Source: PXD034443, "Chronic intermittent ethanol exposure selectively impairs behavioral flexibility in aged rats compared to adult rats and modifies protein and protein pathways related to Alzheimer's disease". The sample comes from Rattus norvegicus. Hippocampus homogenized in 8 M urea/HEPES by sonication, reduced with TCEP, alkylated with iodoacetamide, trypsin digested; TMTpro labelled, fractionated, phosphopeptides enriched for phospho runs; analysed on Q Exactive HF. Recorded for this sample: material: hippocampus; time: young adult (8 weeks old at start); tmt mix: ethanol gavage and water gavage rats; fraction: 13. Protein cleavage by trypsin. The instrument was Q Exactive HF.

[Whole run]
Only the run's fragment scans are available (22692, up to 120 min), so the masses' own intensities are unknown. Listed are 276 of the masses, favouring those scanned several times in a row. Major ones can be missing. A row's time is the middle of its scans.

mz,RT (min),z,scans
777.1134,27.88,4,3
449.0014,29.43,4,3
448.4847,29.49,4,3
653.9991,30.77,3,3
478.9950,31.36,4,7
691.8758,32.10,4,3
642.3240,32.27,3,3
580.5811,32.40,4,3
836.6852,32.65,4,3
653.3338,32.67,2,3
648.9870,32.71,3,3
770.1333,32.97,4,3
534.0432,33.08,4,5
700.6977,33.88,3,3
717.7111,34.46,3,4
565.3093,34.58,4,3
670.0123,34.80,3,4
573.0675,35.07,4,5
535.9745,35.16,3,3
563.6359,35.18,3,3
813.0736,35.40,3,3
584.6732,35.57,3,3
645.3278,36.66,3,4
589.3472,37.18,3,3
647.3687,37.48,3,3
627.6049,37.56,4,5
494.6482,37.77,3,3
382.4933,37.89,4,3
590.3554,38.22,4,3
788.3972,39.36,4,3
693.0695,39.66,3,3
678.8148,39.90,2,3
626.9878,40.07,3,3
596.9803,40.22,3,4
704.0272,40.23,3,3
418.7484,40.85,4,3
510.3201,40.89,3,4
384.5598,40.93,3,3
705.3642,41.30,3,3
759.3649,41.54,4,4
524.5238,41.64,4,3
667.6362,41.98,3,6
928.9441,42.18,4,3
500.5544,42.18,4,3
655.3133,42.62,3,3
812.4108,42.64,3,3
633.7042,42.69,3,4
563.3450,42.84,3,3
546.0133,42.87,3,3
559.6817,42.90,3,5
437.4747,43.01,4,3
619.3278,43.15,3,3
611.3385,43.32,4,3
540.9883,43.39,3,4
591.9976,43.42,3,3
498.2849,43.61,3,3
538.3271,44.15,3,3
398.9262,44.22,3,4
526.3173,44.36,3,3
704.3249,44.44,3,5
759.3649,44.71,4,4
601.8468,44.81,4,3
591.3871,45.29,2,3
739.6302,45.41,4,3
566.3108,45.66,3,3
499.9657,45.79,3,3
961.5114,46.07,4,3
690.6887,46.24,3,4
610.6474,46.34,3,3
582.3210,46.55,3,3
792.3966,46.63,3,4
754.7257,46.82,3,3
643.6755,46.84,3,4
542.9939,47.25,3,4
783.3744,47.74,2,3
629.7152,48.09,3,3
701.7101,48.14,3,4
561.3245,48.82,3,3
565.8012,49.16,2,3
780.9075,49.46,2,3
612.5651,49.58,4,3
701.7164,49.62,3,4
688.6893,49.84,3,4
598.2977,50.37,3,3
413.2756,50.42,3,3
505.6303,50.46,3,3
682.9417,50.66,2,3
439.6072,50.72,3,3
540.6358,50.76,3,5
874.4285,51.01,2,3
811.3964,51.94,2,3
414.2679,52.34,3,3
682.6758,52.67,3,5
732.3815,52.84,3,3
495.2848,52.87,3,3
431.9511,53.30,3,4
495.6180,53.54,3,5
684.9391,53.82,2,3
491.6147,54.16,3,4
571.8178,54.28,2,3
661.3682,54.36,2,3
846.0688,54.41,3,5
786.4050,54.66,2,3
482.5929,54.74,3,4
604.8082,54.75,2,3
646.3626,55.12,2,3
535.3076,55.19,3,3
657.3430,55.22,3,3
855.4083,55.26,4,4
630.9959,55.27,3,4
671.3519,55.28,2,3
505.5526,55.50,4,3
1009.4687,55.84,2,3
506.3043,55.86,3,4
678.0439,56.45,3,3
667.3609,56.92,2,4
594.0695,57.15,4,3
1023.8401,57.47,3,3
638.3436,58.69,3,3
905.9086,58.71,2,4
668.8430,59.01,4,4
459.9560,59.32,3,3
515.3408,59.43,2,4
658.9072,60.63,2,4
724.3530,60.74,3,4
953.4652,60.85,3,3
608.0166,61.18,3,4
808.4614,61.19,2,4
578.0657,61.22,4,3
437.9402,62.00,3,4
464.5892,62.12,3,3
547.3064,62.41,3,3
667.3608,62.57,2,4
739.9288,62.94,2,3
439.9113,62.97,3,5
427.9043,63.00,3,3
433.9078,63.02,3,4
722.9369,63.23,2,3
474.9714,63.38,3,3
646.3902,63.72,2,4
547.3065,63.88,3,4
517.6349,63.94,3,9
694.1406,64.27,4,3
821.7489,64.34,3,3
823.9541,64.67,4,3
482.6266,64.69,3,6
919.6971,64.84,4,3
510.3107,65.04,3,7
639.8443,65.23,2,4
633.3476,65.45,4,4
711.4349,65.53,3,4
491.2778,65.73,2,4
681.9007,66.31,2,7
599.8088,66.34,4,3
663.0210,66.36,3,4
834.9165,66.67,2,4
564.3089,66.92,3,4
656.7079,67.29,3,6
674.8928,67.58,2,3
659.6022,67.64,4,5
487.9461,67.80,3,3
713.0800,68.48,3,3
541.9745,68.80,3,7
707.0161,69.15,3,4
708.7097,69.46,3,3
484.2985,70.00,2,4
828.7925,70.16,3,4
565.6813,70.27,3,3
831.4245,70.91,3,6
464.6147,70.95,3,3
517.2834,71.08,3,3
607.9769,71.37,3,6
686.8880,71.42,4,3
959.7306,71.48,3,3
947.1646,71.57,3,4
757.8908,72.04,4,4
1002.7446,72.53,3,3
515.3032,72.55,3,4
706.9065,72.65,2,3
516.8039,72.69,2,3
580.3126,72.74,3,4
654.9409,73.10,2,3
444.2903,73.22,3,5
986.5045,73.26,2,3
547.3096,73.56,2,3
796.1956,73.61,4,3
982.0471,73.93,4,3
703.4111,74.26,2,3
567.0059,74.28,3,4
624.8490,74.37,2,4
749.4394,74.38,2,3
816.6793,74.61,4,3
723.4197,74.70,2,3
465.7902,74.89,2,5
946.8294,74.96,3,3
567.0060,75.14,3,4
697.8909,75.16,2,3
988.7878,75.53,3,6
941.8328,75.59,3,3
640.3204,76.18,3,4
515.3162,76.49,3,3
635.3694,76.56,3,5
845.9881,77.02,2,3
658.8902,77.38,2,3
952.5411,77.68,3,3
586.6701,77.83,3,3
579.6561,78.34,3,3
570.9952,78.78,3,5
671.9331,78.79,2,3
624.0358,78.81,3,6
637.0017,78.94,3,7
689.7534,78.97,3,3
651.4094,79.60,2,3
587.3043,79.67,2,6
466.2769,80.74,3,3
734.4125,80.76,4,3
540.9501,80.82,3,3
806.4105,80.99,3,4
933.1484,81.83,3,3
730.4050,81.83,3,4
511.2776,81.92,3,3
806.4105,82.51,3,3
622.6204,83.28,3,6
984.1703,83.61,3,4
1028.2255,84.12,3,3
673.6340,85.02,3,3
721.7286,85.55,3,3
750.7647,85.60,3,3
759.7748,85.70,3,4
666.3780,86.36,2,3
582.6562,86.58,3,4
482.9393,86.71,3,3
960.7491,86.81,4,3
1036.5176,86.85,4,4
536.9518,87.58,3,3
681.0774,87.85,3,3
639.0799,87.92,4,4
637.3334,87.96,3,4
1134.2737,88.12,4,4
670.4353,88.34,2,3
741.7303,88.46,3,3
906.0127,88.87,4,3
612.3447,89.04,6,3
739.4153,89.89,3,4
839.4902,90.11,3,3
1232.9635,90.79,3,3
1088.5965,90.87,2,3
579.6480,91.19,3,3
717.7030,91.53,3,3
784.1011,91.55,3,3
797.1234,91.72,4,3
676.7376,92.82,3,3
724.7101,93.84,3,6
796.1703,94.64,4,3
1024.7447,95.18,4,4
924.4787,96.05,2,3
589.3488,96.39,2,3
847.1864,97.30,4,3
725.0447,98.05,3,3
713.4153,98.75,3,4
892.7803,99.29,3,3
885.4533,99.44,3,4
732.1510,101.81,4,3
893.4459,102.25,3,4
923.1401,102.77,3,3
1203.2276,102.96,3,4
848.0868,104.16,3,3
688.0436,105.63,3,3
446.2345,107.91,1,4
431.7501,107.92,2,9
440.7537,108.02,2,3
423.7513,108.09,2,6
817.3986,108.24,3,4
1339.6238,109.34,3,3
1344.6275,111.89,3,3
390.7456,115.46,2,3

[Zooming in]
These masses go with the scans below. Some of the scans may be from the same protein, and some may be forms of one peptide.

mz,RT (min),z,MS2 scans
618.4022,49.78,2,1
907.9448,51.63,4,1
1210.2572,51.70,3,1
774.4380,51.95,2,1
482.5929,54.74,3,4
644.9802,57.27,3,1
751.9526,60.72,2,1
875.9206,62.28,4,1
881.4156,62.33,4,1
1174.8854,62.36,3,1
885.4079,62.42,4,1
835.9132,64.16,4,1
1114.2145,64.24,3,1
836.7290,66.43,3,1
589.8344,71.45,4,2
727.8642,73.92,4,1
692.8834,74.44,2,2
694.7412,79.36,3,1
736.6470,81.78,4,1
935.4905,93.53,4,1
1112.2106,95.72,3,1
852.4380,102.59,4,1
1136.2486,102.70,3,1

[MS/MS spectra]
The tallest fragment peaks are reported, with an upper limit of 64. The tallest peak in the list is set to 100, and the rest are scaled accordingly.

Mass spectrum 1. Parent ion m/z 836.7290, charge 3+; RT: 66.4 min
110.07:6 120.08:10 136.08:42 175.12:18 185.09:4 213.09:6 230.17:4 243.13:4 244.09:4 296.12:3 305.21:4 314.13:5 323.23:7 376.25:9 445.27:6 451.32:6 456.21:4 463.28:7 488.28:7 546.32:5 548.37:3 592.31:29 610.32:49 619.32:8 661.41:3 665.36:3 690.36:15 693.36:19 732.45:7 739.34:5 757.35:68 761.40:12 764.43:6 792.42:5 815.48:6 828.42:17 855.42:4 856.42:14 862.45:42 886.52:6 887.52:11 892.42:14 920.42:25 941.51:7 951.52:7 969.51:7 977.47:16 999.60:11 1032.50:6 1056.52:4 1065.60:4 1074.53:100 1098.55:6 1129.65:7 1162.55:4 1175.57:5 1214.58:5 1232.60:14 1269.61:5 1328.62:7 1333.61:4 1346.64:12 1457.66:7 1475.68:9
Best candidate: [TMTpro]-ASM[Oxidation]M[Oxidation]YLENGTPDTAAMALER [very high, 99%]
Protein: Gamma-soluble NSF attachment protein (Napg, A6IXL2)
Peak labels: imm(Y) at 136.08 | y1 at 175.12 | int. PD-CO at 185.09 | int. PD at 213.09 | int. LE at 243.13 | int. EN at 244.09 | int. TPD-H2O at 296.12 | tag ion at 305.21 | int. TPD at 314.13 | b1 at 376.25 | b2-H2O at 445.27 | int. PDTAA at 456.21 | b2 at 463.28 | y4 at 488.28 | b3-CH4SO at 546.32 | b3-H2O at 592.31 | b3 at 610.32 | y5 at 619.32 | y6 at 690.36 | b4-CH4SO at 693.36 | b4-H2O at 739.34 | b4 at 757.35 | y7 at 761.40 | b5-CH4SO at 856.42 | y8 at 862.45 | a5 at 892.42 | b5 at 920.42 | b6-CH4SO at 969.51 | y9 at 977.47 | y10-H2O at 1056.52 | y10 at 1074.53 | b7-CH4SO at 1098.55 | b7 at 1162.55 | y11 at 1175.57 | y12-H2O at 1214.58 | y12 at 1232.60 | b9-CH4SO at 1269.61 | y13-H2O at 1328.62 | b9 at 1333.61 | y13 at 1346.64 | y14-H2O at 1457.66 | y14 at 1475.68

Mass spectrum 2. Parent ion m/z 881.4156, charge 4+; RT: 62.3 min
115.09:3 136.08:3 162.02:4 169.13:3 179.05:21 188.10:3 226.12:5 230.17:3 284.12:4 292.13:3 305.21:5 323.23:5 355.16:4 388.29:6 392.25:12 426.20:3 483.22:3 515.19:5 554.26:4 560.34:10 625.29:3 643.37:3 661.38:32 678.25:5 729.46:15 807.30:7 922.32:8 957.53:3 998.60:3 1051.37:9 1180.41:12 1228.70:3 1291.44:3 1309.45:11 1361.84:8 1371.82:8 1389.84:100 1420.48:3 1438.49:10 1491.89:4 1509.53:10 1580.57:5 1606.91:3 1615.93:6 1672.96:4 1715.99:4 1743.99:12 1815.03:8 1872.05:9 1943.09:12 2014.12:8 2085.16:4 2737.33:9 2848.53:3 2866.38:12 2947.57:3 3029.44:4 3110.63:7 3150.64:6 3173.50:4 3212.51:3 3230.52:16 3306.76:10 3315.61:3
Best candidate: no peptide assigned

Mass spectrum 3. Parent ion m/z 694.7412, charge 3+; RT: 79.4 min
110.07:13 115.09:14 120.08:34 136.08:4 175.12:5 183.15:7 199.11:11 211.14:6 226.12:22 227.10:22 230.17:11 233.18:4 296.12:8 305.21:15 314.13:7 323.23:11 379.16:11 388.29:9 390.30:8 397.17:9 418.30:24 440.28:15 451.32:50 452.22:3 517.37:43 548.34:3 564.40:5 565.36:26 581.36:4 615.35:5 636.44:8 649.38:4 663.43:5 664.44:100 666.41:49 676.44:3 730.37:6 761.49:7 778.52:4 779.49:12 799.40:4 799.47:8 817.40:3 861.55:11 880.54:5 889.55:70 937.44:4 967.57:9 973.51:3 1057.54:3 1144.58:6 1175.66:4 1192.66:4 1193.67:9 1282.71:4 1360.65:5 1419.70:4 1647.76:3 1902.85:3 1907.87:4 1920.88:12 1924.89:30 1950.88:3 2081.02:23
Best candidate: [TMTpro]-IVFPQPESTLTNK[TMTpro] [very high, 99%]
Protein: PHD finger protein 20-like protein 1 (Phf20l1, Q4V9H5)
Peak labels: imm(F) at 120.08 | int. PE-CO at 199.11 | int. PQ at 226.12 | int. PE at 227.10 | int. PES-H2O at 296.12 | tag ion at 305.21 | int. PES at 314.13 | a1 at 390.30 | b1 at 418.30 | y1 at 451.32 | int. PQPE at 452.22 | b2 at 517.37 | y2-NH3 at 548.34 | y2 at 565.36 | a3 at 636.44 | y3-NH3 at 649.38 | b3 at 664.44 | y3 at 666.41 | b4 at 761.49 | y4 at 779.49 | a5 at 861.55 | y5 at 880.54 | b5 at 889.55 | y6 at 967.57 | y8-H2O at 1175.66 | y8 at 1193.67

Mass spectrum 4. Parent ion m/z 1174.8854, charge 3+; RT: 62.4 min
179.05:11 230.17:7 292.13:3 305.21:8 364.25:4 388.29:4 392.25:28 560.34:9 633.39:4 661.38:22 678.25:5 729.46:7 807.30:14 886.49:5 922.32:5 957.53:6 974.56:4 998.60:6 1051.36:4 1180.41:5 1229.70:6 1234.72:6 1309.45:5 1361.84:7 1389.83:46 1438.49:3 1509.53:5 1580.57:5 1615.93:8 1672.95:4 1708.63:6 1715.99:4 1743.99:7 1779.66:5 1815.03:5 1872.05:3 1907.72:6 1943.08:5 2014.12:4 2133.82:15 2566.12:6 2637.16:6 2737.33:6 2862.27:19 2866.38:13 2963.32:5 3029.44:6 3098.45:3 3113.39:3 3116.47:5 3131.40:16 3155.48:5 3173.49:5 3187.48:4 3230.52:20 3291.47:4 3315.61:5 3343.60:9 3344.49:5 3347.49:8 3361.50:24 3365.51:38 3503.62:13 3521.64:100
Best candidate: [TMTpro]-SPATPQAK[TMTpro]PEGAAGAAAEEEEDEYSGGLC[Carbamidomethyl] + a sodium ion in place of a proton (+21.982 Da) (site open) [high, 90%]
Protein: Gamma-soluble NSF attachment protein (Napg, A6IXL2)
Peak labels: y1 at 179.05 | y2 at 292.13 | tag ion at 305.21 | a1 at 364.25 | b1 at 392.25 | b3 at 560.34 | a4 at 633.39 | b4 at 661.38 | int. PQAK[TMTpro] at 729.46 | y7 at 807.30 | b6 at 886.49 | y8 at 922.32 | b7 at 957.53 | y9 at 1051.36 | y10 at 1180.41 | y11 at 1309.45 | a8 at 1361.84 | b8 at 1389.83 | y12 at 1438.49 | y13 at 1509.53 | y14 at 1580.57 | b10 at 1615.93 | b11 at 1672.95 | y16 at 1708.63 | a12 at 1715.99 | b12 at 1743.99 | y17 at 1779.66 | b13 at 1815.03 | b14 at 1872.05 | y19 at 1907.72 | b15 at 1943.08 | b16 at 2014.12 | y21 at 2133.82 | y22 at 2566.12 | y23 at 2637.16 | y25 at 2862.27 | y26 at 2963.32 | y28-H2O at 3113.39 | y28 at 3131.40

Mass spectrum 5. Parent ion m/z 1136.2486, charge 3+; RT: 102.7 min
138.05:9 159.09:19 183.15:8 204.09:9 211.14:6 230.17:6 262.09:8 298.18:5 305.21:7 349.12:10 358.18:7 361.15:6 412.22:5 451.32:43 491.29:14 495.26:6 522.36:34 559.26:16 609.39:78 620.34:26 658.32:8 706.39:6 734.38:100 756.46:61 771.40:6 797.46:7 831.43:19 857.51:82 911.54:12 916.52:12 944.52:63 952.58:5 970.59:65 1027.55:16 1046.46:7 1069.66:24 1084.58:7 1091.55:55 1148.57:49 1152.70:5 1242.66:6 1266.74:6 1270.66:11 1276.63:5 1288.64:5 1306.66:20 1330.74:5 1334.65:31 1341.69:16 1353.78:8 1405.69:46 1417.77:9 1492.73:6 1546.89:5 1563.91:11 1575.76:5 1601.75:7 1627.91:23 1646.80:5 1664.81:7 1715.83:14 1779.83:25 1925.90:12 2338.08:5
Best candidate: [TMTpro]-WENPLM[Oxidation]GWASTADPLSNM[Oxidation]VLTFSAK[TMTpro] [very high, 99%]
Protein: NADH dehydrogenase [ubiquinone] iron-sulfur protein 4, mitochondrial (Ndufs4, Q5XIF3)
Peak labels: imm(W) at 159.09 | int. PL-CO at 183.15 | int. PL at 211.14 | int. NM[Oxidation] at 262.09 | int. PLS at 298.18 | tag ion at 305.21 | int. SNM[Oxidation] at 349.12 | int. PLM[Oxidation] at 358.18 | int. NM[Oxidation]V at 361.15 | int. PLSN at 412.22 | y1 at 451.32 | b1 at 491.29 | y2 at 522.36 | int. PLSNM[Oxidation] at 559.26 | y3 at 609.39 | b2 at 620.34 | int. PLSNM[Oxidation]V at 658.32 | a3 at 706.39 | b3 at 734.38 | y4 at 756.46 | b4 at 831.43 | y5 at 857.51 | a5 at 916.52 | b5 at 944.52 | y6-H2O at 952.58 | y6 at 970.59 | b6-CH4SO at 1027.55 | y7 at 1069.66 | b7-CH4SO at 1084.58 | b6 at 1091.55 | b7 at 1148.57 | y8-CH4SO at 1152.70 | y9-CH4SO at 1266.74 | b8-CH4SO at 1270.66 | a8 at 1306.66 | y9 at 1330.74 | b8 at 1334.65 | b9-CH4SO at 1341.69 | y10-CH4SO at 1353.78 | b9 at 1405.69 | y10 at 1417.77 | b10 at 1492.73 | y12-CH4SO at 1563.91 | b11-H2O at 1575.76 | y12 at 1627.91 | b12-H2O at 1646.80 | b12 at 1664.81 | b13-CH4SO at 1715.83 | b13 at 1779.83 | b18 at 2338.08

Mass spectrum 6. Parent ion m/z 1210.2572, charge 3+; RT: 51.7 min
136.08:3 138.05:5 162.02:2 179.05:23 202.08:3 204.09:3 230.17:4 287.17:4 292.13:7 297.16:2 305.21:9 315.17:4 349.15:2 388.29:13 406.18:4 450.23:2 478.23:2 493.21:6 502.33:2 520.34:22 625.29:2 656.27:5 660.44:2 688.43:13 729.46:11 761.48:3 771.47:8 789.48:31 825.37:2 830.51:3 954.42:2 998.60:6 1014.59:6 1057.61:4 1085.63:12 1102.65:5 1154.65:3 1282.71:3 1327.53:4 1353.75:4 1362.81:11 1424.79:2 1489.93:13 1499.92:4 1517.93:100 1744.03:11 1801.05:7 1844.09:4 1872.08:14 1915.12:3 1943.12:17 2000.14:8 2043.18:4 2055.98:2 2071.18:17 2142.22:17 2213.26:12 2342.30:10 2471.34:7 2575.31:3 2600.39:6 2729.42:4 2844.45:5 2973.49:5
Best candidate: K[TMTpro]SPATPQAK[TMTpro]PEGAAGAAAEEEEDEYSGGLC[Carbamidomethyl] [very high, 99%]
Protein: Gamma-soluble NSF attachment protein (Napg, A6IXL2)
Peak labels: imm(Y) at 136.08 | y1 at 179.05 | int. SGG at 202.08 | y2 at 292.13 | int. PQA at 297.16 | tag ion at 305.21 | int. SGGL at 315.17 | y3 at 349.15 | y4 at 406.18 | y5 at 493.21 | b2-H2O at 502.33 | b2 at 520.34 | y6 at 656.27 | a4 at 660.44 | b4 at 688.43 | int. PQAK[TMTpro] at 729.46 | a5 at 761.48 | b5-H2O at 771.47 | b5 at 789.48 | b7 at 1014.59 | b8 at 1085.63 | a9 at 1489.93 | b9-H2O at 1499.92 | b9 at 1517.93 | b11 at 1744.03 | b12 at 1801.05 | a13 at 1844.09 | b13 at 1872.08 | a14 at 1915.12 | b14 at 1943.12 | b15 at 2000.14 | a16 at 2043.18 | b16 at 2071.18 | b17 at 2142.22 | b18 at 2213.26 | b19 at 2342.30 | b20 at 2471.34 | b21 at 2600.39 | b22 at 2729.42 | b23 at 2844.45 | b24 at 2973.49

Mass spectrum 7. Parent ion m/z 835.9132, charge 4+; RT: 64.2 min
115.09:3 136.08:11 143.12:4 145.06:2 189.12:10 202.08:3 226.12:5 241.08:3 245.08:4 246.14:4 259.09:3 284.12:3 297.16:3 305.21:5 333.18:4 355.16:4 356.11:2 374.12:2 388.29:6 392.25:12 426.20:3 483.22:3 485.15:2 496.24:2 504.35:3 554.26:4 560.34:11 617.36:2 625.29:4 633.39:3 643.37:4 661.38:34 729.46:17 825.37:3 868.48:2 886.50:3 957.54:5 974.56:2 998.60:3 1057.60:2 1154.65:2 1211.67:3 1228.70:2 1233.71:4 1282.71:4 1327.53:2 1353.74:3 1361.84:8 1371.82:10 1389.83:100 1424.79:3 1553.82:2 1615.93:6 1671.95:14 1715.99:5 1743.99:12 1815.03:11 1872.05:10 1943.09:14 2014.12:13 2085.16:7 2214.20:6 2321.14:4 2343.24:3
Relative to scan 4, the neutral mass is about 182.01 Da lighter. The peaks in common include that scan's b7, b8, b10, b12, b13, b14, b15 and b16. Shifted by that mass: scan 4's y13 to 1327.53 (y12 here).
Best candidate: [TMTpro]-SPATPQAK[TMTpro]PEGAAGAAAEEEEDEYSGGL [very high, 99%]
Protein: Gamma-soluble NSF attachment protein (Napg, A6IXL2)
Peak labels: imm(Y) at 136.08 | int. SG at 145.06 | y2 at 189.12 | int. SGG at 202.08 | int. PQ at 226.12 | int. EE-H2O at 241.08 | int. ED at 245.08 | y3 at 246.14 | int. EE at 259.09 | int. PEG at 284.12 | int. PQA at 297.16 | tag ion at 305.21 | y4 at 333.18 | int. PEGA at 355.16 | int. EED-H2O at 356.11 | int. EED at 374.12 | b1 at 392.25 | int. PEGAA at 426.20 | int. PEGAAG at 483.22 | y5 at 496.24 | int. AK[TMTpro] at 504.35 | b3 at 560.34 | a4 at 633.39 | b4-H2O at 643.37 | b4 at 661.38 | int. PQAK[TMTpro] at 729.46 | b6-H2O at 868.48 | b6 at 886.50 | b7 at 957.54 | y12 at 1327.53 | a8 at 1361.84 | b8-H2O at 1371.82 | b8 at 1389.83 | b10 at 1615.93 | a12 at 1715.99 | b12 at 1743.99 | b13 at 1815.03 | b14 at 1872.05 | b15 at 1943.09 | b16 at 2014.12 | b17 at 2085.16 | b18 at 2214.20 | b19 at 2343.24

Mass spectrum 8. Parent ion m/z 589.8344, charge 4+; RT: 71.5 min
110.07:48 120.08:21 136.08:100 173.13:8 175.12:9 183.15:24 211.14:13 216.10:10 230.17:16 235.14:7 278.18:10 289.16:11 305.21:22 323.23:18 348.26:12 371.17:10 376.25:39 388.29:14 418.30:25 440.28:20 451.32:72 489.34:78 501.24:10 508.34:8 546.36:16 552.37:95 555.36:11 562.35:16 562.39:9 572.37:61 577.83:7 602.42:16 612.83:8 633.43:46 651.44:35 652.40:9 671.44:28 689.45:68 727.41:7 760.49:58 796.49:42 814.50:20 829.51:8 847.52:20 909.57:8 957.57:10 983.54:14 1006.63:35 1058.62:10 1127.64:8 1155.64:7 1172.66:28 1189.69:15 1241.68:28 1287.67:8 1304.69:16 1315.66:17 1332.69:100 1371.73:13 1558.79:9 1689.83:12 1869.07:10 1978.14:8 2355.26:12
Best candidate: [TMTpro]-AITVASQT[Dehydrated]NC[Carbamidomethyl]PLYVTK[TMTpro] [moderate, 65%]
Protein: Dihydropyrimidinase-related protein 3 (Dpysl3, Q62952), if the peptide is right
Peak labels: imm(Y) at 136.08 | int. PL-CO at 183.15 | int. PL at 211.14 | int. SQ at 216.10 | tag ion at 305.21 | a1 at 348.26 | int. C[Carbamidomethyl]PL at 371.17 | b1 at 376.25 | y1 at 451.32 | b2 at 489.34 | y2 at 552.37 | a3 at 562.39 | b3-H2O at 572.37 | y3-H2O at 633.43 | y3 at 651.44 | b4-H2O at 671.44 | b4 at 689.45 | b5 at 760.49 | y4-H2O at 796.49 | y4 at 814.50 | b6-H2O at 829.51 | b6 at 847.52 | y5-H2O at 909.57 | b7-H2O at 957.57 | y6-H2O at 1006.63 | b8 at 1058.62 | b9-NH3 at 1155.64 | b9 at 1172.66 | a10 at 1304.69 | b10-NH3 at 1315.66 | b10 at 1332.69

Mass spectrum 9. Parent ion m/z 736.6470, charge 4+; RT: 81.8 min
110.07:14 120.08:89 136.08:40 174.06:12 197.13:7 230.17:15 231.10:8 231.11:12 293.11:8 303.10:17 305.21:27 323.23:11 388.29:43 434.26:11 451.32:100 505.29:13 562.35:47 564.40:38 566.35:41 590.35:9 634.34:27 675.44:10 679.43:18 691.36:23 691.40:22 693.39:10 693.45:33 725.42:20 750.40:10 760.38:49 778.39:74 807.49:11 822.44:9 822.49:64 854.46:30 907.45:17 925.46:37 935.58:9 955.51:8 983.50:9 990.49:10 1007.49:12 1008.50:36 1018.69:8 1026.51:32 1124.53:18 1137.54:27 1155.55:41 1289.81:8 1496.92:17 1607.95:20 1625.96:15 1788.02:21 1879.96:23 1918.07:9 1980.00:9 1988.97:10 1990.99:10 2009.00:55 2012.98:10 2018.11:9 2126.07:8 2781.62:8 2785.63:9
Best candidate: [TMTpro]-EAEGSFTEYEK[TMTpro]EIEELK[TMTpro] [very high, 99%]
Protein: Nuclear autoantigenic sperm protein (Nasp, Q66HD3)
Peak labels: imm(F) at 120.08 | imm(Y) at 136.08 | int. TE at 231.10 | int. EY at 293.11 | tag ion at 305.21 | b1 at 434.26 | y1 at 451.32 | b2 at 505.29 | int. EK[TMTpro] at 562.35 | y2 at 564.40 | b3 at 634.34 | y3-H2O at 675.44 | b4 at 691.36 | int. EK[TMTpro]E at 691.40 | y3 at 693.45 | int. YEK[TMTpro] at 725.42 | a5 at 750.40 | b5-H2O at 760.38 | b5 at 778.39 | y4 at 822.49 | int. EYEK[TMTpro] at 854.46 | b6-H2O at 907.45 | b6 at 925.46 | y5 at 935.58 | b7-H2O at 1008.50 | b7 at 1026.51 | b8-H2O at 1137.54 | b8 at 1155.55 | y7 at 1496.92 | y8-H2O at 1607.95 | y8 at 1625.96 | b11 at 1879.96 | y10 at 1918.07 | b12-H2O at 1990.99 | b12 at 2009.00

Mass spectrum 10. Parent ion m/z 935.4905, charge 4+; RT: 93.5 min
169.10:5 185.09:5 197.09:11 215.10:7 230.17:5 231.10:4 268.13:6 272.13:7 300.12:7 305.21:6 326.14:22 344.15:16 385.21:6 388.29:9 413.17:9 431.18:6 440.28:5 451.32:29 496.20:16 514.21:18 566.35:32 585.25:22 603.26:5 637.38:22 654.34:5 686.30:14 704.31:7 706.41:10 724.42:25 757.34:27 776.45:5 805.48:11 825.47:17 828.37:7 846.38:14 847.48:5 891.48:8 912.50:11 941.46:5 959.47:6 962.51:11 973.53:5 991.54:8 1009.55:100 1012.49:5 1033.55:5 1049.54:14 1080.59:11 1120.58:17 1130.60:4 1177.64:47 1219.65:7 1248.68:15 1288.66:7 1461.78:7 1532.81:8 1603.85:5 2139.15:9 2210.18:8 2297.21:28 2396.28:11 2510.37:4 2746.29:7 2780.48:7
Best candidate: [Acetyl]-ATESTATAAIAAELVSADK[TMTpro]VEDAPAPSTSADK[TMTpro] [very high, 99%]
Protein: Nuclear autoantigenic sperm protein (Nasp, Q66HD3)
Peak labels: int. AP at 169.10 | int. PS at 185.09 | b2-H2O at 197.09 | b2 at 215.10 | int. TE at 231.10 | tag ion at 305.21 | b3-H2O at 326.14 | b3 at 344.15 | int. IAAE at 385.21 | b4-H2O at 413.17 | b4 at 431.18 | y1 at 451.32 | b5-H2O at 514.21 | y2 at 566.35 | b6-H2O at 585.25 | b6 at 603.26 | y3 at 637.38 | b7-H2O at 686.30 | b7 at 704.31 | y4-H2O at 706.41 | y4 at 724.42 | b8-H2O at 757.34 | int. DK[TMTpro]VE at 776.45 | y5 at 825.47 | b9-H2O at 828.37 | b9 at 846.38 | y6 at 912.50 | b10-H2O at 941.46 | b10 at 959.47 | y7-H2O at 991.54 | y7 at 1009.55 | b11-H2O at 1012.49 | y8 at 1080.59 | y9 at 1177.64 | y10 at 1248.68 | y15 at 2139.15 | y16 at 2210.18 | y17 at 2297.21 | y18 at 2396.28 | y22 at 2780.48

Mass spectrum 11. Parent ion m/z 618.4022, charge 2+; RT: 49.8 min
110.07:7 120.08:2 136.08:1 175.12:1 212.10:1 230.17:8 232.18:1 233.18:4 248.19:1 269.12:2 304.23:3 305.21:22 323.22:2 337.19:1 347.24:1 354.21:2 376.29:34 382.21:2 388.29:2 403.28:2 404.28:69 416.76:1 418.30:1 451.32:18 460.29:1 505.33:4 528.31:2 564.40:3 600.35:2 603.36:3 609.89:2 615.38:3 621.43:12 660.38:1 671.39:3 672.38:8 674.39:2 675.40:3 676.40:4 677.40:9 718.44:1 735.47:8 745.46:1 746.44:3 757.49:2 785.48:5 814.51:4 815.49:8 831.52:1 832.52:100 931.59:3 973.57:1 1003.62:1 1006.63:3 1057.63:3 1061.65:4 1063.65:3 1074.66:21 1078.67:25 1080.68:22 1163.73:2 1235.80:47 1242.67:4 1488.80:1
Best candidate: [TMTpro]-VPGGGIK[TMTpro] [high, 95%]
Protein: Gamma-soluble NSF attachment protein (Napg, A6IXL2)
Peak labels: int. PGG at 212.10 | int. PGGG at 269.12 | tag ion at 305.21 | a1 at 376.29 | int. PGGGI at 382.21 | b1 at 404.28 | y6(2+) at 416.76 | y1 at 451.32 | y2 at 564.40 | prec-NH3(2+) at 609.89 | b4 at 615.38 | y3 at 621.43 | y5-NH3 at 718.44 | y5 at 735.47 | a6 at 757.49 | b6 at 785.48 | y6-NH3 at 815.49 | y6 at 832.52 | prec at 1235.80

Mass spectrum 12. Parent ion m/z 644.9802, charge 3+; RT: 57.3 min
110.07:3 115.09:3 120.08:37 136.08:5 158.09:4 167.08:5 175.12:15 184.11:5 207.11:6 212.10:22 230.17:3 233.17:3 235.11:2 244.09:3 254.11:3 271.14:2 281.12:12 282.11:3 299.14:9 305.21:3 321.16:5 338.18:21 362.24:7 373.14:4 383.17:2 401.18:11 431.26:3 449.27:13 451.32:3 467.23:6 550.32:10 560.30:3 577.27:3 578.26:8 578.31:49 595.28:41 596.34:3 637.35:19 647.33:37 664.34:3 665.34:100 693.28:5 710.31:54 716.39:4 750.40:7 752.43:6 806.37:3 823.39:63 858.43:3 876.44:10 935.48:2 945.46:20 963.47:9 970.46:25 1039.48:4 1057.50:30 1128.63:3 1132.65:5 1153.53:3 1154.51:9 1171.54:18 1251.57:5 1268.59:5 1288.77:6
Best candidate: [TMTpro]-GSESPNSFLDQEYR [very high, 99%]
Protein: Connector enhancer of kinase suppressor of ras 2 (Cnksr2, Q9Z1T4)
Peak labels: imm(F) at 120.08 | imm(Y) at 136.08 | y1-NH3 at 158.09 | y1 at 175.12 | int. PN-CO at 184.11 | int. SF-CO at 207.11 | int. PN at 212.10 | int. SF at 235.11 | int. DQ at 244.09 | int. SPN-H2O at 281.12 | int. SPN at 299.14 | tag ion at 305.21 | y2-NH3 at 321.16 | y2 at 338.18 | b1 at 362.24 | int. DQE at 373.14 | b2-H2O at 431.26 | b2 at 449.27 | y3 at 467.23 | a3 at 550.32 | b3-H2O at 560.30 | y4-H2O at 577.27 | y4-NH3 at 578.26 | b3 at 578.31 | y4 at 595.28 | a4 at 637.35 | b4-H2O at 647.33 | b4 at 665.34 | y5-NH3 at 693.28 | y5 at 710.31 | y6-NH3 at 806.37 | y6 at 823.39 | b6-H2O at 858.43 | b6 at 876.44 | a7 at 935.48 | b7-H2O at 945.46 | b7 at 963.47 | y7 at 970.46 | y8-H2O at 1039.48 | y8 at 1057.50 | y9-H2O at 1153.53 | y9-NH3 at 1154.51 | y9 at 1171.54 | y10-NH3 at 1251.57 | y10 at 1268.59

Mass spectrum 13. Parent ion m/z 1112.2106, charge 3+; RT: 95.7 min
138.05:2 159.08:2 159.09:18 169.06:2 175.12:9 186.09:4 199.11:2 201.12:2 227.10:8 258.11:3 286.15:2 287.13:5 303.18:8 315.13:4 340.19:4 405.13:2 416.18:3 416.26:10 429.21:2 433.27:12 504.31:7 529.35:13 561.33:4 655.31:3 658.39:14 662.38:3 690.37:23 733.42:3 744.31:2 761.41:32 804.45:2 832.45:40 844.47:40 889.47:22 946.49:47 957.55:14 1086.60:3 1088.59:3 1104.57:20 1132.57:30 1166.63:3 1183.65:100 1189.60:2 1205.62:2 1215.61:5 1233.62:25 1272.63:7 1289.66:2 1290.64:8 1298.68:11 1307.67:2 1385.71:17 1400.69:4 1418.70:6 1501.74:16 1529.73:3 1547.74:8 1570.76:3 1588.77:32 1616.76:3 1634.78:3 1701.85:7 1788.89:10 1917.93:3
Best candidate: [TMTpro]-QAGEAAGGWTGQESLSDSDPEIWELLQR [very high, 99%]
Protein: Serine hydroxymethyltransferase (Shmt2, A6HQW0)
Peak labels: int. TG at 159.08 | imm(W) at 159.09 | y1 at 175.12 | int. GQ at 186.09 | int. PE-CO at 199.11 | int. SL at 201.12 | int. PE at 227.10 | int. QE at 258.11 | y2-NH3 at 286.15 | int. TGQ at 287.13 | y2 at 303.18 | int. GQE at 315.13 | int. PEI at 340.19 | int. SDSD at 405.13 | int. TGQE at 416.18 | y3 at 416.26 | int. EIW at 429.21 | b1 at 433.27 | b2 at 504.31 | y4 at 529.35 | b3 at 561.33 | int. PEIWE at 655.31 | y5 at 658.39 | a4 at 662.38 | b4 at 690.37 | a5 at 733.42 | b5 at 761.41 | a6 at 804.45 | b6 at 832.45 | y6 at 844.47 | b7 at 889.47 | b8 at 946.49 | y7 at 957.55 | y8 at 1086.60 | a9 at 1104.57 | b9 at 1132.57 | y9-NH3 at 1166.63 | y9 at 1183.65 | a10 at 1205.62 | b10-H2O at 1215.61 | b10 at 1233.62 | b11-H2O at 1272.63 | b11 at 1290.64 | y10 at 1298.68 | y11 at 1385.71 | b12-H2O at 1400.69 | b12 at 1418.70 | b13-H2O at 1529.73 | b13 at 1547.74 | b14-H2O at 1616.76 | b14 at 1634.78

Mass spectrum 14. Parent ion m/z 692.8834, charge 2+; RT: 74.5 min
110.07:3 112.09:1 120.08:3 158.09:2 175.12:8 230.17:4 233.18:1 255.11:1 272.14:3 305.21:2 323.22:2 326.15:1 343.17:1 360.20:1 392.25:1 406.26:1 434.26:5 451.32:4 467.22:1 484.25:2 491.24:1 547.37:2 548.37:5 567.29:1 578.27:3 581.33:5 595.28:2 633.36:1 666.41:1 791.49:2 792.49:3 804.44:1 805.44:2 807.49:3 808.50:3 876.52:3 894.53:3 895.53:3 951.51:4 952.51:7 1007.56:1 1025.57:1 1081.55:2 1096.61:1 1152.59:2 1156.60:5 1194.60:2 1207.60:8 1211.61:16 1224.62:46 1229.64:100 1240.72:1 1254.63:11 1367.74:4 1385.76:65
Best candidate: [TMTpro]-EFLLSMANR [high, 90%]
Protein: Peptidyl-prolyl cis-trans isomerase G (Ppig, O55035)
Peak labels: imm(R-NH3) at 112.09 | imm(F) at 120.08 | y1-NH3 at 158.09 | y1 at 175.12 | y2-NH3 at 272.14 | tag ion at 305.21 | y3-NH3 at 343.17 | y3 at 360.20 | a1 at 406.26 | b1 at 434.26 | y4 at 491.24 | y5 at 578.27 | b2 at 581.33 | a3 at 666.41 | y7 at 804.44 | b4 at 807.49 | b5-H2O at 876.52 | b5 at 894.53 | y8 at 951.51 | b6-H2O at 1007.56 | b6 at 1025.57 | b7 at 1096.61

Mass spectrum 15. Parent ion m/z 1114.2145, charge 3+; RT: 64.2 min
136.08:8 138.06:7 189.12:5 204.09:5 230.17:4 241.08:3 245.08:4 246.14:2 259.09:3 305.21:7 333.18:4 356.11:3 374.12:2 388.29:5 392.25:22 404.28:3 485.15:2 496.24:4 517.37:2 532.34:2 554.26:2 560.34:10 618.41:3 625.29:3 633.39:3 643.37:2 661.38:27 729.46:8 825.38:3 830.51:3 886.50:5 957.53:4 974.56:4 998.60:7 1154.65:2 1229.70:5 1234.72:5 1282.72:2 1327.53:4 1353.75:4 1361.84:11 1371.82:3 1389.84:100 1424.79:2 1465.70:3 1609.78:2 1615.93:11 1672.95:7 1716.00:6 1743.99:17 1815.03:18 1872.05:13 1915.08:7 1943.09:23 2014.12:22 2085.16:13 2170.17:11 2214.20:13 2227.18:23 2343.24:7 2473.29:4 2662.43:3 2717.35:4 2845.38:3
Same neutral mass as scan 7, in a different charge state and at about the same time. Shared peaks include scan 7's b17, b18, b19, y2, y3, y4, y5 and y12.
Best candidate: [TMTpro]-SPATPQAK[TMTpro]PEGAAGAAAEEEEDEYSGGL [very high, 99%]
Protein: Gamma-soluble NSF attachment protein (Napg, A6IXL2)
Peak labels: imm(Y) at 136.08 | y2 at 189.12 | int. EE-H2O at 241.08 | int. ED at 245.08 | y3 at 246.14 | int. EE at 259.09 | tag ion at 305.21 | y4 at 333.18 | int. EED-H2O at 356.11 | int. EED at 374.12 | b1 at 392.25 | y5 at 496.24 | a3 at 532.34 | b3 at 560.34 | a4 at 633.39 | b4-H2O at 643.37 | b4 at 661.38 | int. PQAK[TMTpro] at 729.46 | b6 at 886.50 | b7 at 957.53 | y12 at 1327.53 | a8 at 1361.84 | b8-H2O at 1371.82 | b8 at 1389.84 | b10 at 1615.93 | b11 at 1672.95 | a12 at 1716.00 | b12 at 1743.99 | b13 at 1815.03 | b14 at 1872.05 | a15 at 1915.08 | b15 at 1943.09 | b16 at 2014.12 | b17 at 2085.16 | b18 at 2214.20 | b19 at 2343.24 | b23 at 2845.38

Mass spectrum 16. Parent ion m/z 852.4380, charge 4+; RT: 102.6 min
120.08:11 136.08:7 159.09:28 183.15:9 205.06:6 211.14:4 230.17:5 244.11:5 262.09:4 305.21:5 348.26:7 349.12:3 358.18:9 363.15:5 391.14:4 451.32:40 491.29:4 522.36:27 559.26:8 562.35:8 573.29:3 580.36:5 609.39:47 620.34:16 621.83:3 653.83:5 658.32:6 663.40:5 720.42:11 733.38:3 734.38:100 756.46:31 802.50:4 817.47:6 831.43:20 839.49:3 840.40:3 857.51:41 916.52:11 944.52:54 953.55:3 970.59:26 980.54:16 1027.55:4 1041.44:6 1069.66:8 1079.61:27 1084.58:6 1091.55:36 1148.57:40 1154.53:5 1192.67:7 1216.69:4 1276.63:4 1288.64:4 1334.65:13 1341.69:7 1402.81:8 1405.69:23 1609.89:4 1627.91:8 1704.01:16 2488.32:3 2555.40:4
The same neutral mass as scan 5, in a different charge state and at about the same time. Recurring here: that scan's y1, y2, y3, y4, y5, y6, y7 and y12.
Best candidate: [TMTpro]-WENPLM[Oxidation]GWASTADPLSNM[Oxidation]VLTFSAK[TMTpro] [very high, 99%]
Protein: NADH dehydrogenase [ubiquinone] iron-sulfur protein 4, mitochondrial (Ndufs4, Q5XIF3)
Peak labels: imm(F) at 120.08 | imm(W) at 159.09 | int. PL-CO at 183.15 | int. M[Oxidation]G at 205.06 | int. PL at 211.14 | int. GW at 244.11 | int. NM[Oxidation] at 262.09 | tag ion at 305.21 | int. SNM[Oxidation] at 349.12 | int. PLM[Oxidation] at 358.18 | int. M[Oxidation]GW at 391.14 | y1 at 451.32 | b1 at 491.29 | y2 at 522.36 | int. PLSNM[Oxidation] at 559.26 | y3 at 609.39 | b2 at 620.34 | int. PLSNM[Oxidation]V at 658.32 | b3 at 734.38 | y4 at 756.46 | b4 at 831.43 | y5-H2O at 839.49 | y5 at 857.51 | a5 at 916.52 | b5 at 944.52 | y6 at 970.59 | b6-CH4SO at 1027.55 | y7 at 1069.66 | b7-CH4SO at 1084.58 | b6 at 1091.55 | b7 at 1148.57 | y8 at 1216.69 | b8 at 1334.65 | b9-CH4SO at 1341.69 | b9 at 1405.69 | y12-H2O at 1609.89 | y12 at 1627.91

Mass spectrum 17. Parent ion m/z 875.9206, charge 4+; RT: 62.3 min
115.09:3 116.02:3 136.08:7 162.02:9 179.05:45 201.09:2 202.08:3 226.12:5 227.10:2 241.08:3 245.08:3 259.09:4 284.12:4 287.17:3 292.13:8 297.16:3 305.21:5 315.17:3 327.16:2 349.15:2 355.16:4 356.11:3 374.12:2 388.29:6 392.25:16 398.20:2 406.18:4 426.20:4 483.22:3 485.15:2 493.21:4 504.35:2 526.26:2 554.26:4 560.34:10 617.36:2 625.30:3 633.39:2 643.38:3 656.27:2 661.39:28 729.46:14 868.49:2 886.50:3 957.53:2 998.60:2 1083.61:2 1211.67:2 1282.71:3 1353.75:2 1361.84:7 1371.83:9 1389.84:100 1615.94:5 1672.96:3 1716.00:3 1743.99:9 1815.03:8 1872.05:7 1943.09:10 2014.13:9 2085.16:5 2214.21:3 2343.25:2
Against scan 4, the neutral mass is about 21.98 Da lighter. The peaks in common include scan 4's b11, b12, b13, b14, b15, b16, y1 and y2.
Best candidate: [TMTpro]-SPATPQAK[TMTpro]PEGAAGAAAEEEEDEYSGGLC[Carbamidomethyl] [very high, 99%]
Protein: Gamma-soluble NSF attachment protein (Napg, A6IXL2)
Peak labels: imm(Y) at 136.08 | y1 at 179.05 | int. AE at 201.09 | int. SGG at 202.08 | int. PQ at 226.12 | int. PE at 227.10 | int. EE-H2O at 241.08 | int. ED at 245.08 | int. EE at 259.09 | int. PEG at 284.12 | y2 at 292.13 | int. PQA at 297.16 | tag ion at 305.21 | int. SGGL at 315.17 | y3 at 349.15 | int. PEGA at 355.16 | int. EED-H2O at 356.11 | int. EED at 374.12 | b1 at 392.25 | int. ATPQ at 398.20 | y4 at 406.18 | int. PEGAA at 426.20 | int. PEGAAG at 483.22 | y5 at 493.21 | int. AK[TMTpro] at 504.35 | b3 at 560.34 | a4 at 633.39 | b4-H2O at 643.38 | y6 at 656.27 | b4 at 661.39 | int. PQAK[TMTpro] at 729.46 | b6-H2O at 868.49 | b6 at 886.50 | b7 at 957.53 | a8 at 1361.84 | b8-H2O at 1371.83 | b8 at 1389.84 | b10 at 1615.94 | b11 at 1672.96 | a12 at 1716.00 | b12 at 1743.99 | b13 at 1815.03 | b14 at 1872.05 | b15 at 1943.09 | b16 at 2014.13 | b17 at 2085.16 | b18 at 2214.21 | b19 at 2343.25

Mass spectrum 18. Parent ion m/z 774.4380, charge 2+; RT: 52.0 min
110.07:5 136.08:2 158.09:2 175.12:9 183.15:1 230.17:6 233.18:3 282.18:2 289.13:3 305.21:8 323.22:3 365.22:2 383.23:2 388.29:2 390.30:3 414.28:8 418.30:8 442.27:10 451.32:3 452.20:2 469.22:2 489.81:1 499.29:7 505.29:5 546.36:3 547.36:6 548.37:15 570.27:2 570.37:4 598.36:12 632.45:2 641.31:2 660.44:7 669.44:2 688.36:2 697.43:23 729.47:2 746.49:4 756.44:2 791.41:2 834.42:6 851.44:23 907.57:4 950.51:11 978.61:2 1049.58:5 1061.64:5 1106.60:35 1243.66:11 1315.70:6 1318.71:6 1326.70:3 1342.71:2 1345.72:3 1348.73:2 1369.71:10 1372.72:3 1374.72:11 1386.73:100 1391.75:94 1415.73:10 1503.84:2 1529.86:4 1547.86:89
Best candidate: [TMTpro]-HGVVPLATYMR [very high, 99%]
Protein: Large ribosomal subunit protein eL21 (Rpl21, P20280)
Peak labels: imm(H) at 110.07 | imm(Y) at 136.08 | y1-NH3 at 158.09 | y1 at 175.12 | int. PLA at 282.18 | y2-NH3 at 289.13 | tag ion at 305.21 | int. PLAT at 383.23 | a1 at 414.28 | b1 at 442.27 | y3-NH3 at 452.20 | y3 at 469.22 | b7(2+) at 489.81 | b2 at 499.29 | y4 at 570.27 | a3 at 570.37 | b3 at 598.36 | y5 at 641.31 | a4 at 669.44 | b4 at 697.43 | y7-NH3 at 834.42 | y7 at 851.44 | b6 at 907.57 | y8 at 950.51 | b7 at 978.61 | y9 at 1049.58 | b8-H2O at 1061.64 | y10 at 1106.60 | prec at 1547.86

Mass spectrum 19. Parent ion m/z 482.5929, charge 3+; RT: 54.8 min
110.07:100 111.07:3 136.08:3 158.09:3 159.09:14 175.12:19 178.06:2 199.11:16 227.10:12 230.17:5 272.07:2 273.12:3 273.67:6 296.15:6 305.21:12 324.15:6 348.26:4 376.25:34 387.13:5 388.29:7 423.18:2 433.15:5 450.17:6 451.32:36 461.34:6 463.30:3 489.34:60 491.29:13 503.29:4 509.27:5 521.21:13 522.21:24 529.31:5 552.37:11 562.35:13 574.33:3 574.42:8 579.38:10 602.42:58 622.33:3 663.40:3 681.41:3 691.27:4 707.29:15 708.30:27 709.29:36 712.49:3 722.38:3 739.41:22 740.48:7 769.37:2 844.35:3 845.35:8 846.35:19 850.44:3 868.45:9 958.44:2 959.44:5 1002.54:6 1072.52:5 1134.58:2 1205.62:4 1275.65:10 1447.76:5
Best candidate: [TMTpro]-ALLHWAC[Carbamidomethyl]DR [very high, 99%]
Protein: Acyl-CoA-binding domain-containing protein 6 (Acbd6, Q5RJK8)
Peak labels: imm(H) at 110.07 | y1-NH3 at 158.09 | imm(W) at 159.09 | y1 at 175.12 | y2-NH3 at 273.12 | int. HW-CO at 296.15 | tag ion at 305.21 | int. HW at 324.15 | a1 at 348.26 | b1 at 376.25 | y3-NH3 at 433.15 | y3 at 450.17 | a2 at 461.34 | b2 at 489.34 | y4 at 521.21 | a3 at 574.42 | b3 at 602.42 | y5 at 707.29 | y6 at 844.35

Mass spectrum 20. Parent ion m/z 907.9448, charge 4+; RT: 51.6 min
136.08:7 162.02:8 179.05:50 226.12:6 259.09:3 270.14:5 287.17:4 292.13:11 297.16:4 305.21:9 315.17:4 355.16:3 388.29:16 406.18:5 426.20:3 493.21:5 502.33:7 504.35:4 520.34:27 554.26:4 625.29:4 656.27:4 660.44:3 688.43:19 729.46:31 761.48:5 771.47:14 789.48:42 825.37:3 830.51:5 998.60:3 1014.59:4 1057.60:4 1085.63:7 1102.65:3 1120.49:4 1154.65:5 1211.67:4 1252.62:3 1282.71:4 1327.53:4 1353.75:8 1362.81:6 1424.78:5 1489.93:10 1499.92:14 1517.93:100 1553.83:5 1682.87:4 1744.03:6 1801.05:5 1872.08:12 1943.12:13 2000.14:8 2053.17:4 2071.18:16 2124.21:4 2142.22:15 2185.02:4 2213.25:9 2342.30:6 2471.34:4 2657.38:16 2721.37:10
Same neutral mass as scan 6, in a different charge state and at about the same time. The peaks in common include scan 6's b18, b19, b20, y1, y2, y4, y5 and y6.
Best candidate: K[TMTpro]SPATPQAK[TMTpro]PEGAAGAAAEEEEDEYSGGLC[Carbamidomethyl] [very high, 99%]
Protein: Gamma-soluble NSF attachment protein (Napg, A6IXL2)
Peak labels: imm(Y) at 136.08 | y1 at 179.05 | int. PQ at 226.12 | int. EE at 259.09 | int. PAT at 270.14 | y2 at 292.13 | int. PQA at 297.16 | tag ion at 305.21 | int. SGGL at 315.17 | int. PEGA at 355.16 | y4 at 406.18 | int. PEGAA at 426.20 | y5 at 493.21 | b2-H2O at 502.33 | int. AK[TMTpro] at 504.35 | b2 at 520.34 | y6 at 656.27 | a4 at 660.44 | b4 at 688.43 | int. PQAK[TMTpro] at 729.46 | a5 at 761.48 | b5-H2O at 771.47 | b5 at 789.48 | b7 at 1014.59 | b8 at 1085.63 | a9 at 1489.93 | b9-H2O at 1499.92 | b9 at 1517.93 | b11 at 1744.03 | b12 at 1801.05 | b13 at 1872.08 | b14 at 1943.12 | b15 at 2000.14 | b16-H2O at 2053.17 | b16 at 2071.18 | b17-H2O at 2124.21 | b17 at 2142.22 | b18 at 2213.25 | b19 at 2342.30 | b20 at 2471.34

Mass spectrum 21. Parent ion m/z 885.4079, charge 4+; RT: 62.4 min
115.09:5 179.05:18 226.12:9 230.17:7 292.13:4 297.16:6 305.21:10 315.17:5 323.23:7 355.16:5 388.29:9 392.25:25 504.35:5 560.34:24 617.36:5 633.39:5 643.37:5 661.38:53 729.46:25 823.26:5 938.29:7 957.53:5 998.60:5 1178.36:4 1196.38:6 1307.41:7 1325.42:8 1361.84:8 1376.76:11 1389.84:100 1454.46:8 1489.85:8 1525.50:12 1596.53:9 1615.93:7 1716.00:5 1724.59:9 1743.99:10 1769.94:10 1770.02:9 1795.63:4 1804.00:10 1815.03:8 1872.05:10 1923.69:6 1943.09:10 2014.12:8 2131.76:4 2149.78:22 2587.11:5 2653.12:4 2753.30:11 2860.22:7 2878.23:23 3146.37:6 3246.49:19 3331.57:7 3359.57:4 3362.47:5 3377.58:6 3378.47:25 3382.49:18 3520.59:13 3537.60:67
Relative to scan 17, this peptide measures about 37.95 Da heavier. Shared peaks include scan 17's b10, b12, b13, b14, b15, b16, y1 and y2.
Best candidate: [TMTpro]-SPATPQAK[TMTpro]PEGAAGAAAEEEEDEYSGGLC[Carbamidomethyl] with a calcium ion in place of two protons (+37.947 Da) (unlocalised) [high, 90%]
Protein: Gamma-soluble NSF attachment protein (Napg, A6IXL2)
Peak labels: y1 at 179.05 | int. PQ at 226.12 | y2 at 292.13 | int. PQA at 297.16 | tag ion at 305.21 | int. SGGL at 315.17 | int. PEGA at 355.16 | b1 at 392.25 | int. AK[TMTpro] at 504.35 | b3 at 560.34 | a4 at 633.39 | b4-H2O at 643.37 | b4 at 661.38 | int. PQAK[TMTpro] at 729.46 | y7 at 823.26 | y8 at 938.29 | b7 at 957.53 | y10-H2O at 1178.36 | y10 at 1196.38 | y11-H2O at 1307.41 | y11 at 1325.42 | a8 at 1361.84 | b8 at 1389.84 | y12 at 1454.46 | y13 at 1525.50 | y14 at 1596.53 | b10 at 1615.93 | a12 at 1716.00 | y16 at 1724.59 | b12 at 1743.99 | y17 at 1795.63 | b13 at 1815.03 | b14 at 1872.05 | y19 at 1923.69 | b15 at 1943.09 | b16 at 2014.12 | y21-H2O at 2131.76 | y21 at 2149.78 | y23 at 2653.12 | y25-H2O at 2860.22 | y25 at 2878.23

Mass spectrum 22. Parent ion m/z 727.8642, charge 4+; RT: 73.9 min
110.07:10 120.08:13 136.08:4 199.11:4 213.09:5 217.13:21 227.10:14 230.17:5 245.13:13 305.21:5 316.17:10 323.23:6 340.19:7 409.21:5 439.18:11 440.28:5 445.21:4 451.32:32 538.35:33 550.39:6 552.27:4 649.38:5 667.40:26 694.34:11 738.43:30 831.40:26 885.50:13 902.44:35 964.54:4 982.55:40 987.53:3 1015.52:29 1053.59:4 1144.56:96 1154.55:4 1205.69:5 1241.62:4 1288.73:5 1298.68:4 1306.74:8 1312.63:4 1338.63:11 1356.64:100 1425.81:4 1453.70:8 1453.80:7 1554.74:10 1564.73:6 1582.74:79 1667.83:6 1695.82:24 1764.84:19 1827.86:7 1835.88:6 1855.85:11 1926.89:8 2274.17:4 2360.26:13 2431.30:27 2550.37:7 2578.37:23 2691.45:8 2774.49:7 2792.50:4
Best candidate: [TMTpro]-EMEHALEPDPELC[Carbamidomethyl]APFAESK[TMTpro] [very high, 99%]
Protein: RIKEN cDNA D430041D05 gene like (G2, A0A8I6GJS5)
Peak labels: imm(H) at 110.07 | imm(F) at 120.08 | int. EP-CO at 199.11 | int. PD at 213.09 | int. PF-CO at 217.13 | int. EP at 227.10 | int. PF at 245.13 | tag ion at 305.21 | int. APF at 316.17 | int. LEP at 340.19 | int. EPDP at 439.18 | int. PFAE at 445.21 | y1 at 451.32 | y2 at 538.35 | int. PDPEL at 552.27 | y3-H2O at 649.38 | y3 at 667.40 | b3 at 694.34 | y4 at 738.43 | b4 at 831.40 | y5 at 885.50 | b5 at 902.44 | y6-H2O at 964.54 | y6 at 982.55 | a6 at 987.53 | b6 at 1015.52 | y7 at 1053.59 | b7 at 1144.56 | b8 at 1241.62 | b9-H2O at 1338.63 | b9 at 1356.64 | b10 at 1453.70 | a11 at 1554.74 | b11-H2O at 1564.73 | b11 at 1582.74 | y12 at 1667.83 | b12 at 1695.82 | a13 at 1827.86 | b13 at 1855.85 | b14 at 1926.89

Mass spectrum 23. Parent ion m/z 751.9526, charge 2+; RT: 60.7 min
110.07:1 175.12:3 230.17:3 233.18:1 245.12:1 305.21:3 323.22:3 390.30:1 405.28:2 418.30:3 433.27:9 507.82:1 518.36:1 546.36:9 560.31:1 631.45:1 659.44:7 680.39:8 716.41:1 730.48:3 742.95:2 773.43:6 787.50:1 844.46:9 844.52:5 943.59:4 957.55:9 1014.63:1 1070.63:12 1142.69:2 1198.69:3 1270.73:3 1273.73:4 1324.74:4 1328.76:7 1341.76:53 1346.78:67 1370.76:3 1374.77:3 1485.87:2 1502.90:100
Best candidate: [TMTpro]-QLLAGGVAGAVSR [very high, 99%]
Protein: Mitochondrial adenyl nucleotide antiporter SLC25A24 (Slc25a24, B1WC67)
Peak labels: y1 at 175.12 | y2-NH3 at 245.12 | tag ion at 305.21 | a1 at 405.28 | b1 at 433.27 | a2 at 518.36 | b2 at 546.36 | y6 at 560.31 | a3 at 631.45 | b3 at 659.44 | y8 at 716.41 | b4 at 730.48 | prec-H2O(2+) at 742.95 | y9 at 773.43 | b5 at 787.50 | y10 at 844.46 | b6 at 844.52 | b7 at 943.59 | y11 at 957.55 | b8 at 1014.63 | y12 at 1070.63 | b10 at 1142.69 | prec at 1502.90

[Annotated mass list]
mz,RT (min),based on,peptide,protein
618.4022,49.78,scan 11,[TMTpro]-VPGGGIK[TMTpro],Napg
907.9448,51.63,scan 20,K[TMTpro]SPATPQAK[TMTpro]PEGAAGAAAEEEEDEYSGGLC[Carbamidomethyl],Napg
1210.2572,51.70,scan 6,K[TMTpro]SPATPQAK[TMTpro]PEGAAGAAAEEEEDEYSGGLC[Carbamidomethyl],Napg
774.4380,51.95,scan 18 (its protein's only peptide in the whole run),[TMTpro]-HGVVPLATYMR,Rpl21 (rests on one peptide)
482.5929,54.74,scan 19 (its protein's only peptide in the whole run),[TMTpro]-ALLHWAC[Carbamidomethyl]DR,Acbd6 (rests on one peptide)
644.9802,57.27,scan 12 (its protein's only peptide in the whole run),[TMTpro]-GSESPNSFLDQEYR,Cnksr2 (rests on one peptide)
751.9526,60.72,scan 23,[TMTpro]-QLLAGGVAGAVSR,Slc25a24
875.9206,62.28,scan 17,[TMTpro]-SPATPQAK[TMTpro]PEGAAGAAAEEEEDEYSGGLC[Carbamidomethyl],Napg
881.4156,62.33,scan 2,unknown,-
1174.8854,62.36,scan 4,"[TMTpro]-SPATPQAK[TMTpro]PEGAAGAAAEEEEDEYSGGLC[Carbamidomethyl], carrying a sodium ion in place of a proton (+21.982 Da) at an undetermined site",Napg
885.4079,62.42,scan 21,"[TMTpro]-SPATPQAK[TMTpro]PEGAAGAAAEEEEDEYSGGLC[Carbamidomethyl], carrying a calcium ion in place of two protons (+37.947 Da) at an undetermined site",Napg
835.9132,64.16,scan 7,[TMTpro]-SPATPQAK[TMTpro]PEGAAGAAAEEEEDEYSGGL,Napg
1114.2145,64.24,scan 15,[TMTpro]-SPATPQAK[TMTpro]PEGAAGAAAEEEEDEYSGGL,Napg
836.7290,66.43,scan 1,[TMTpro]-ASM[Oxidation]M[Oxidation]YLENGTPDTAAMALER,Napg
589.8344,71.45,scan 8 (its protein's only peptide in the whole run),[TMTpro]-AITVASQT[Dehydrated]NC[Carbamidomethyl]PLYVTK[TMTpro] (uncertain),"Dpysl3, if the peptide is right (rests on one peptide)"
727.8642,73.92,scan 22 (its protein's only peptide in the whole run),[TMTpro]-EMEHALEPDPELC[Carbamidomethyl]APFAESK[TMTpro],RIKEN cDNA D430041D05 gene like (A0A8I6GJS5) (rests on one peptide)
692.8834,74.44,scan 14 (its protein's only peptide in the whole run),[TMTpro]-EFLLSMANR,Ppig (rests on one peptide)
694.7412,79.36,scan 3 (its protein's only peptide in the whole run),[TMTpro]-IVFPQPESTLTNK[TMTpro],Phf20l1 (rests on one peptide)
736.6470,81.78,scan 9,[TMTpro]-EAEGSFTEYEK[TMTpro]EIEELK[TMTpro],Nasp
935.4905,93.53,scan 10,[Acetyl]-ATESTATAAIAAELVSADK[TMTpro]VEDAPAPSTSADK[TMTpro],Nasp
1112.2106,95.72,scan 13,[TMTpro]-QAGEAAGGWTGQESLSDSDPEIWELLQR,Shmt2
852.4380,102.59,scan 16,[TMTpro]-WENPLM[Oxidation]GWASTADPLSNM[Oxidation]VLTFSAK[TMTpro],Ndufs4
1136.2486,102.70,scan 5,[TMTpro]-WENPLM[Oxidation]GWASTADPLSNM[Oxidation]VLTFSAK[TMTpro],Ndufs4

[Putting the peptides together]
- Scans 1, 4, 6, 7, 11, 15, 17, 20 and 21: 5 peptides of Gamma-soluble NSF attachment protein (Napg, A6IXL2). These scans cover residues 101-120, 275-281 and 283-312 of its 312 residues.
- Scans 9 and 10: 2 peptides of Nuclear autoantigenic sperm protein (Nasp, Q66HD3). These scans cover residues 2-33 and 615-631 of its 776 residues.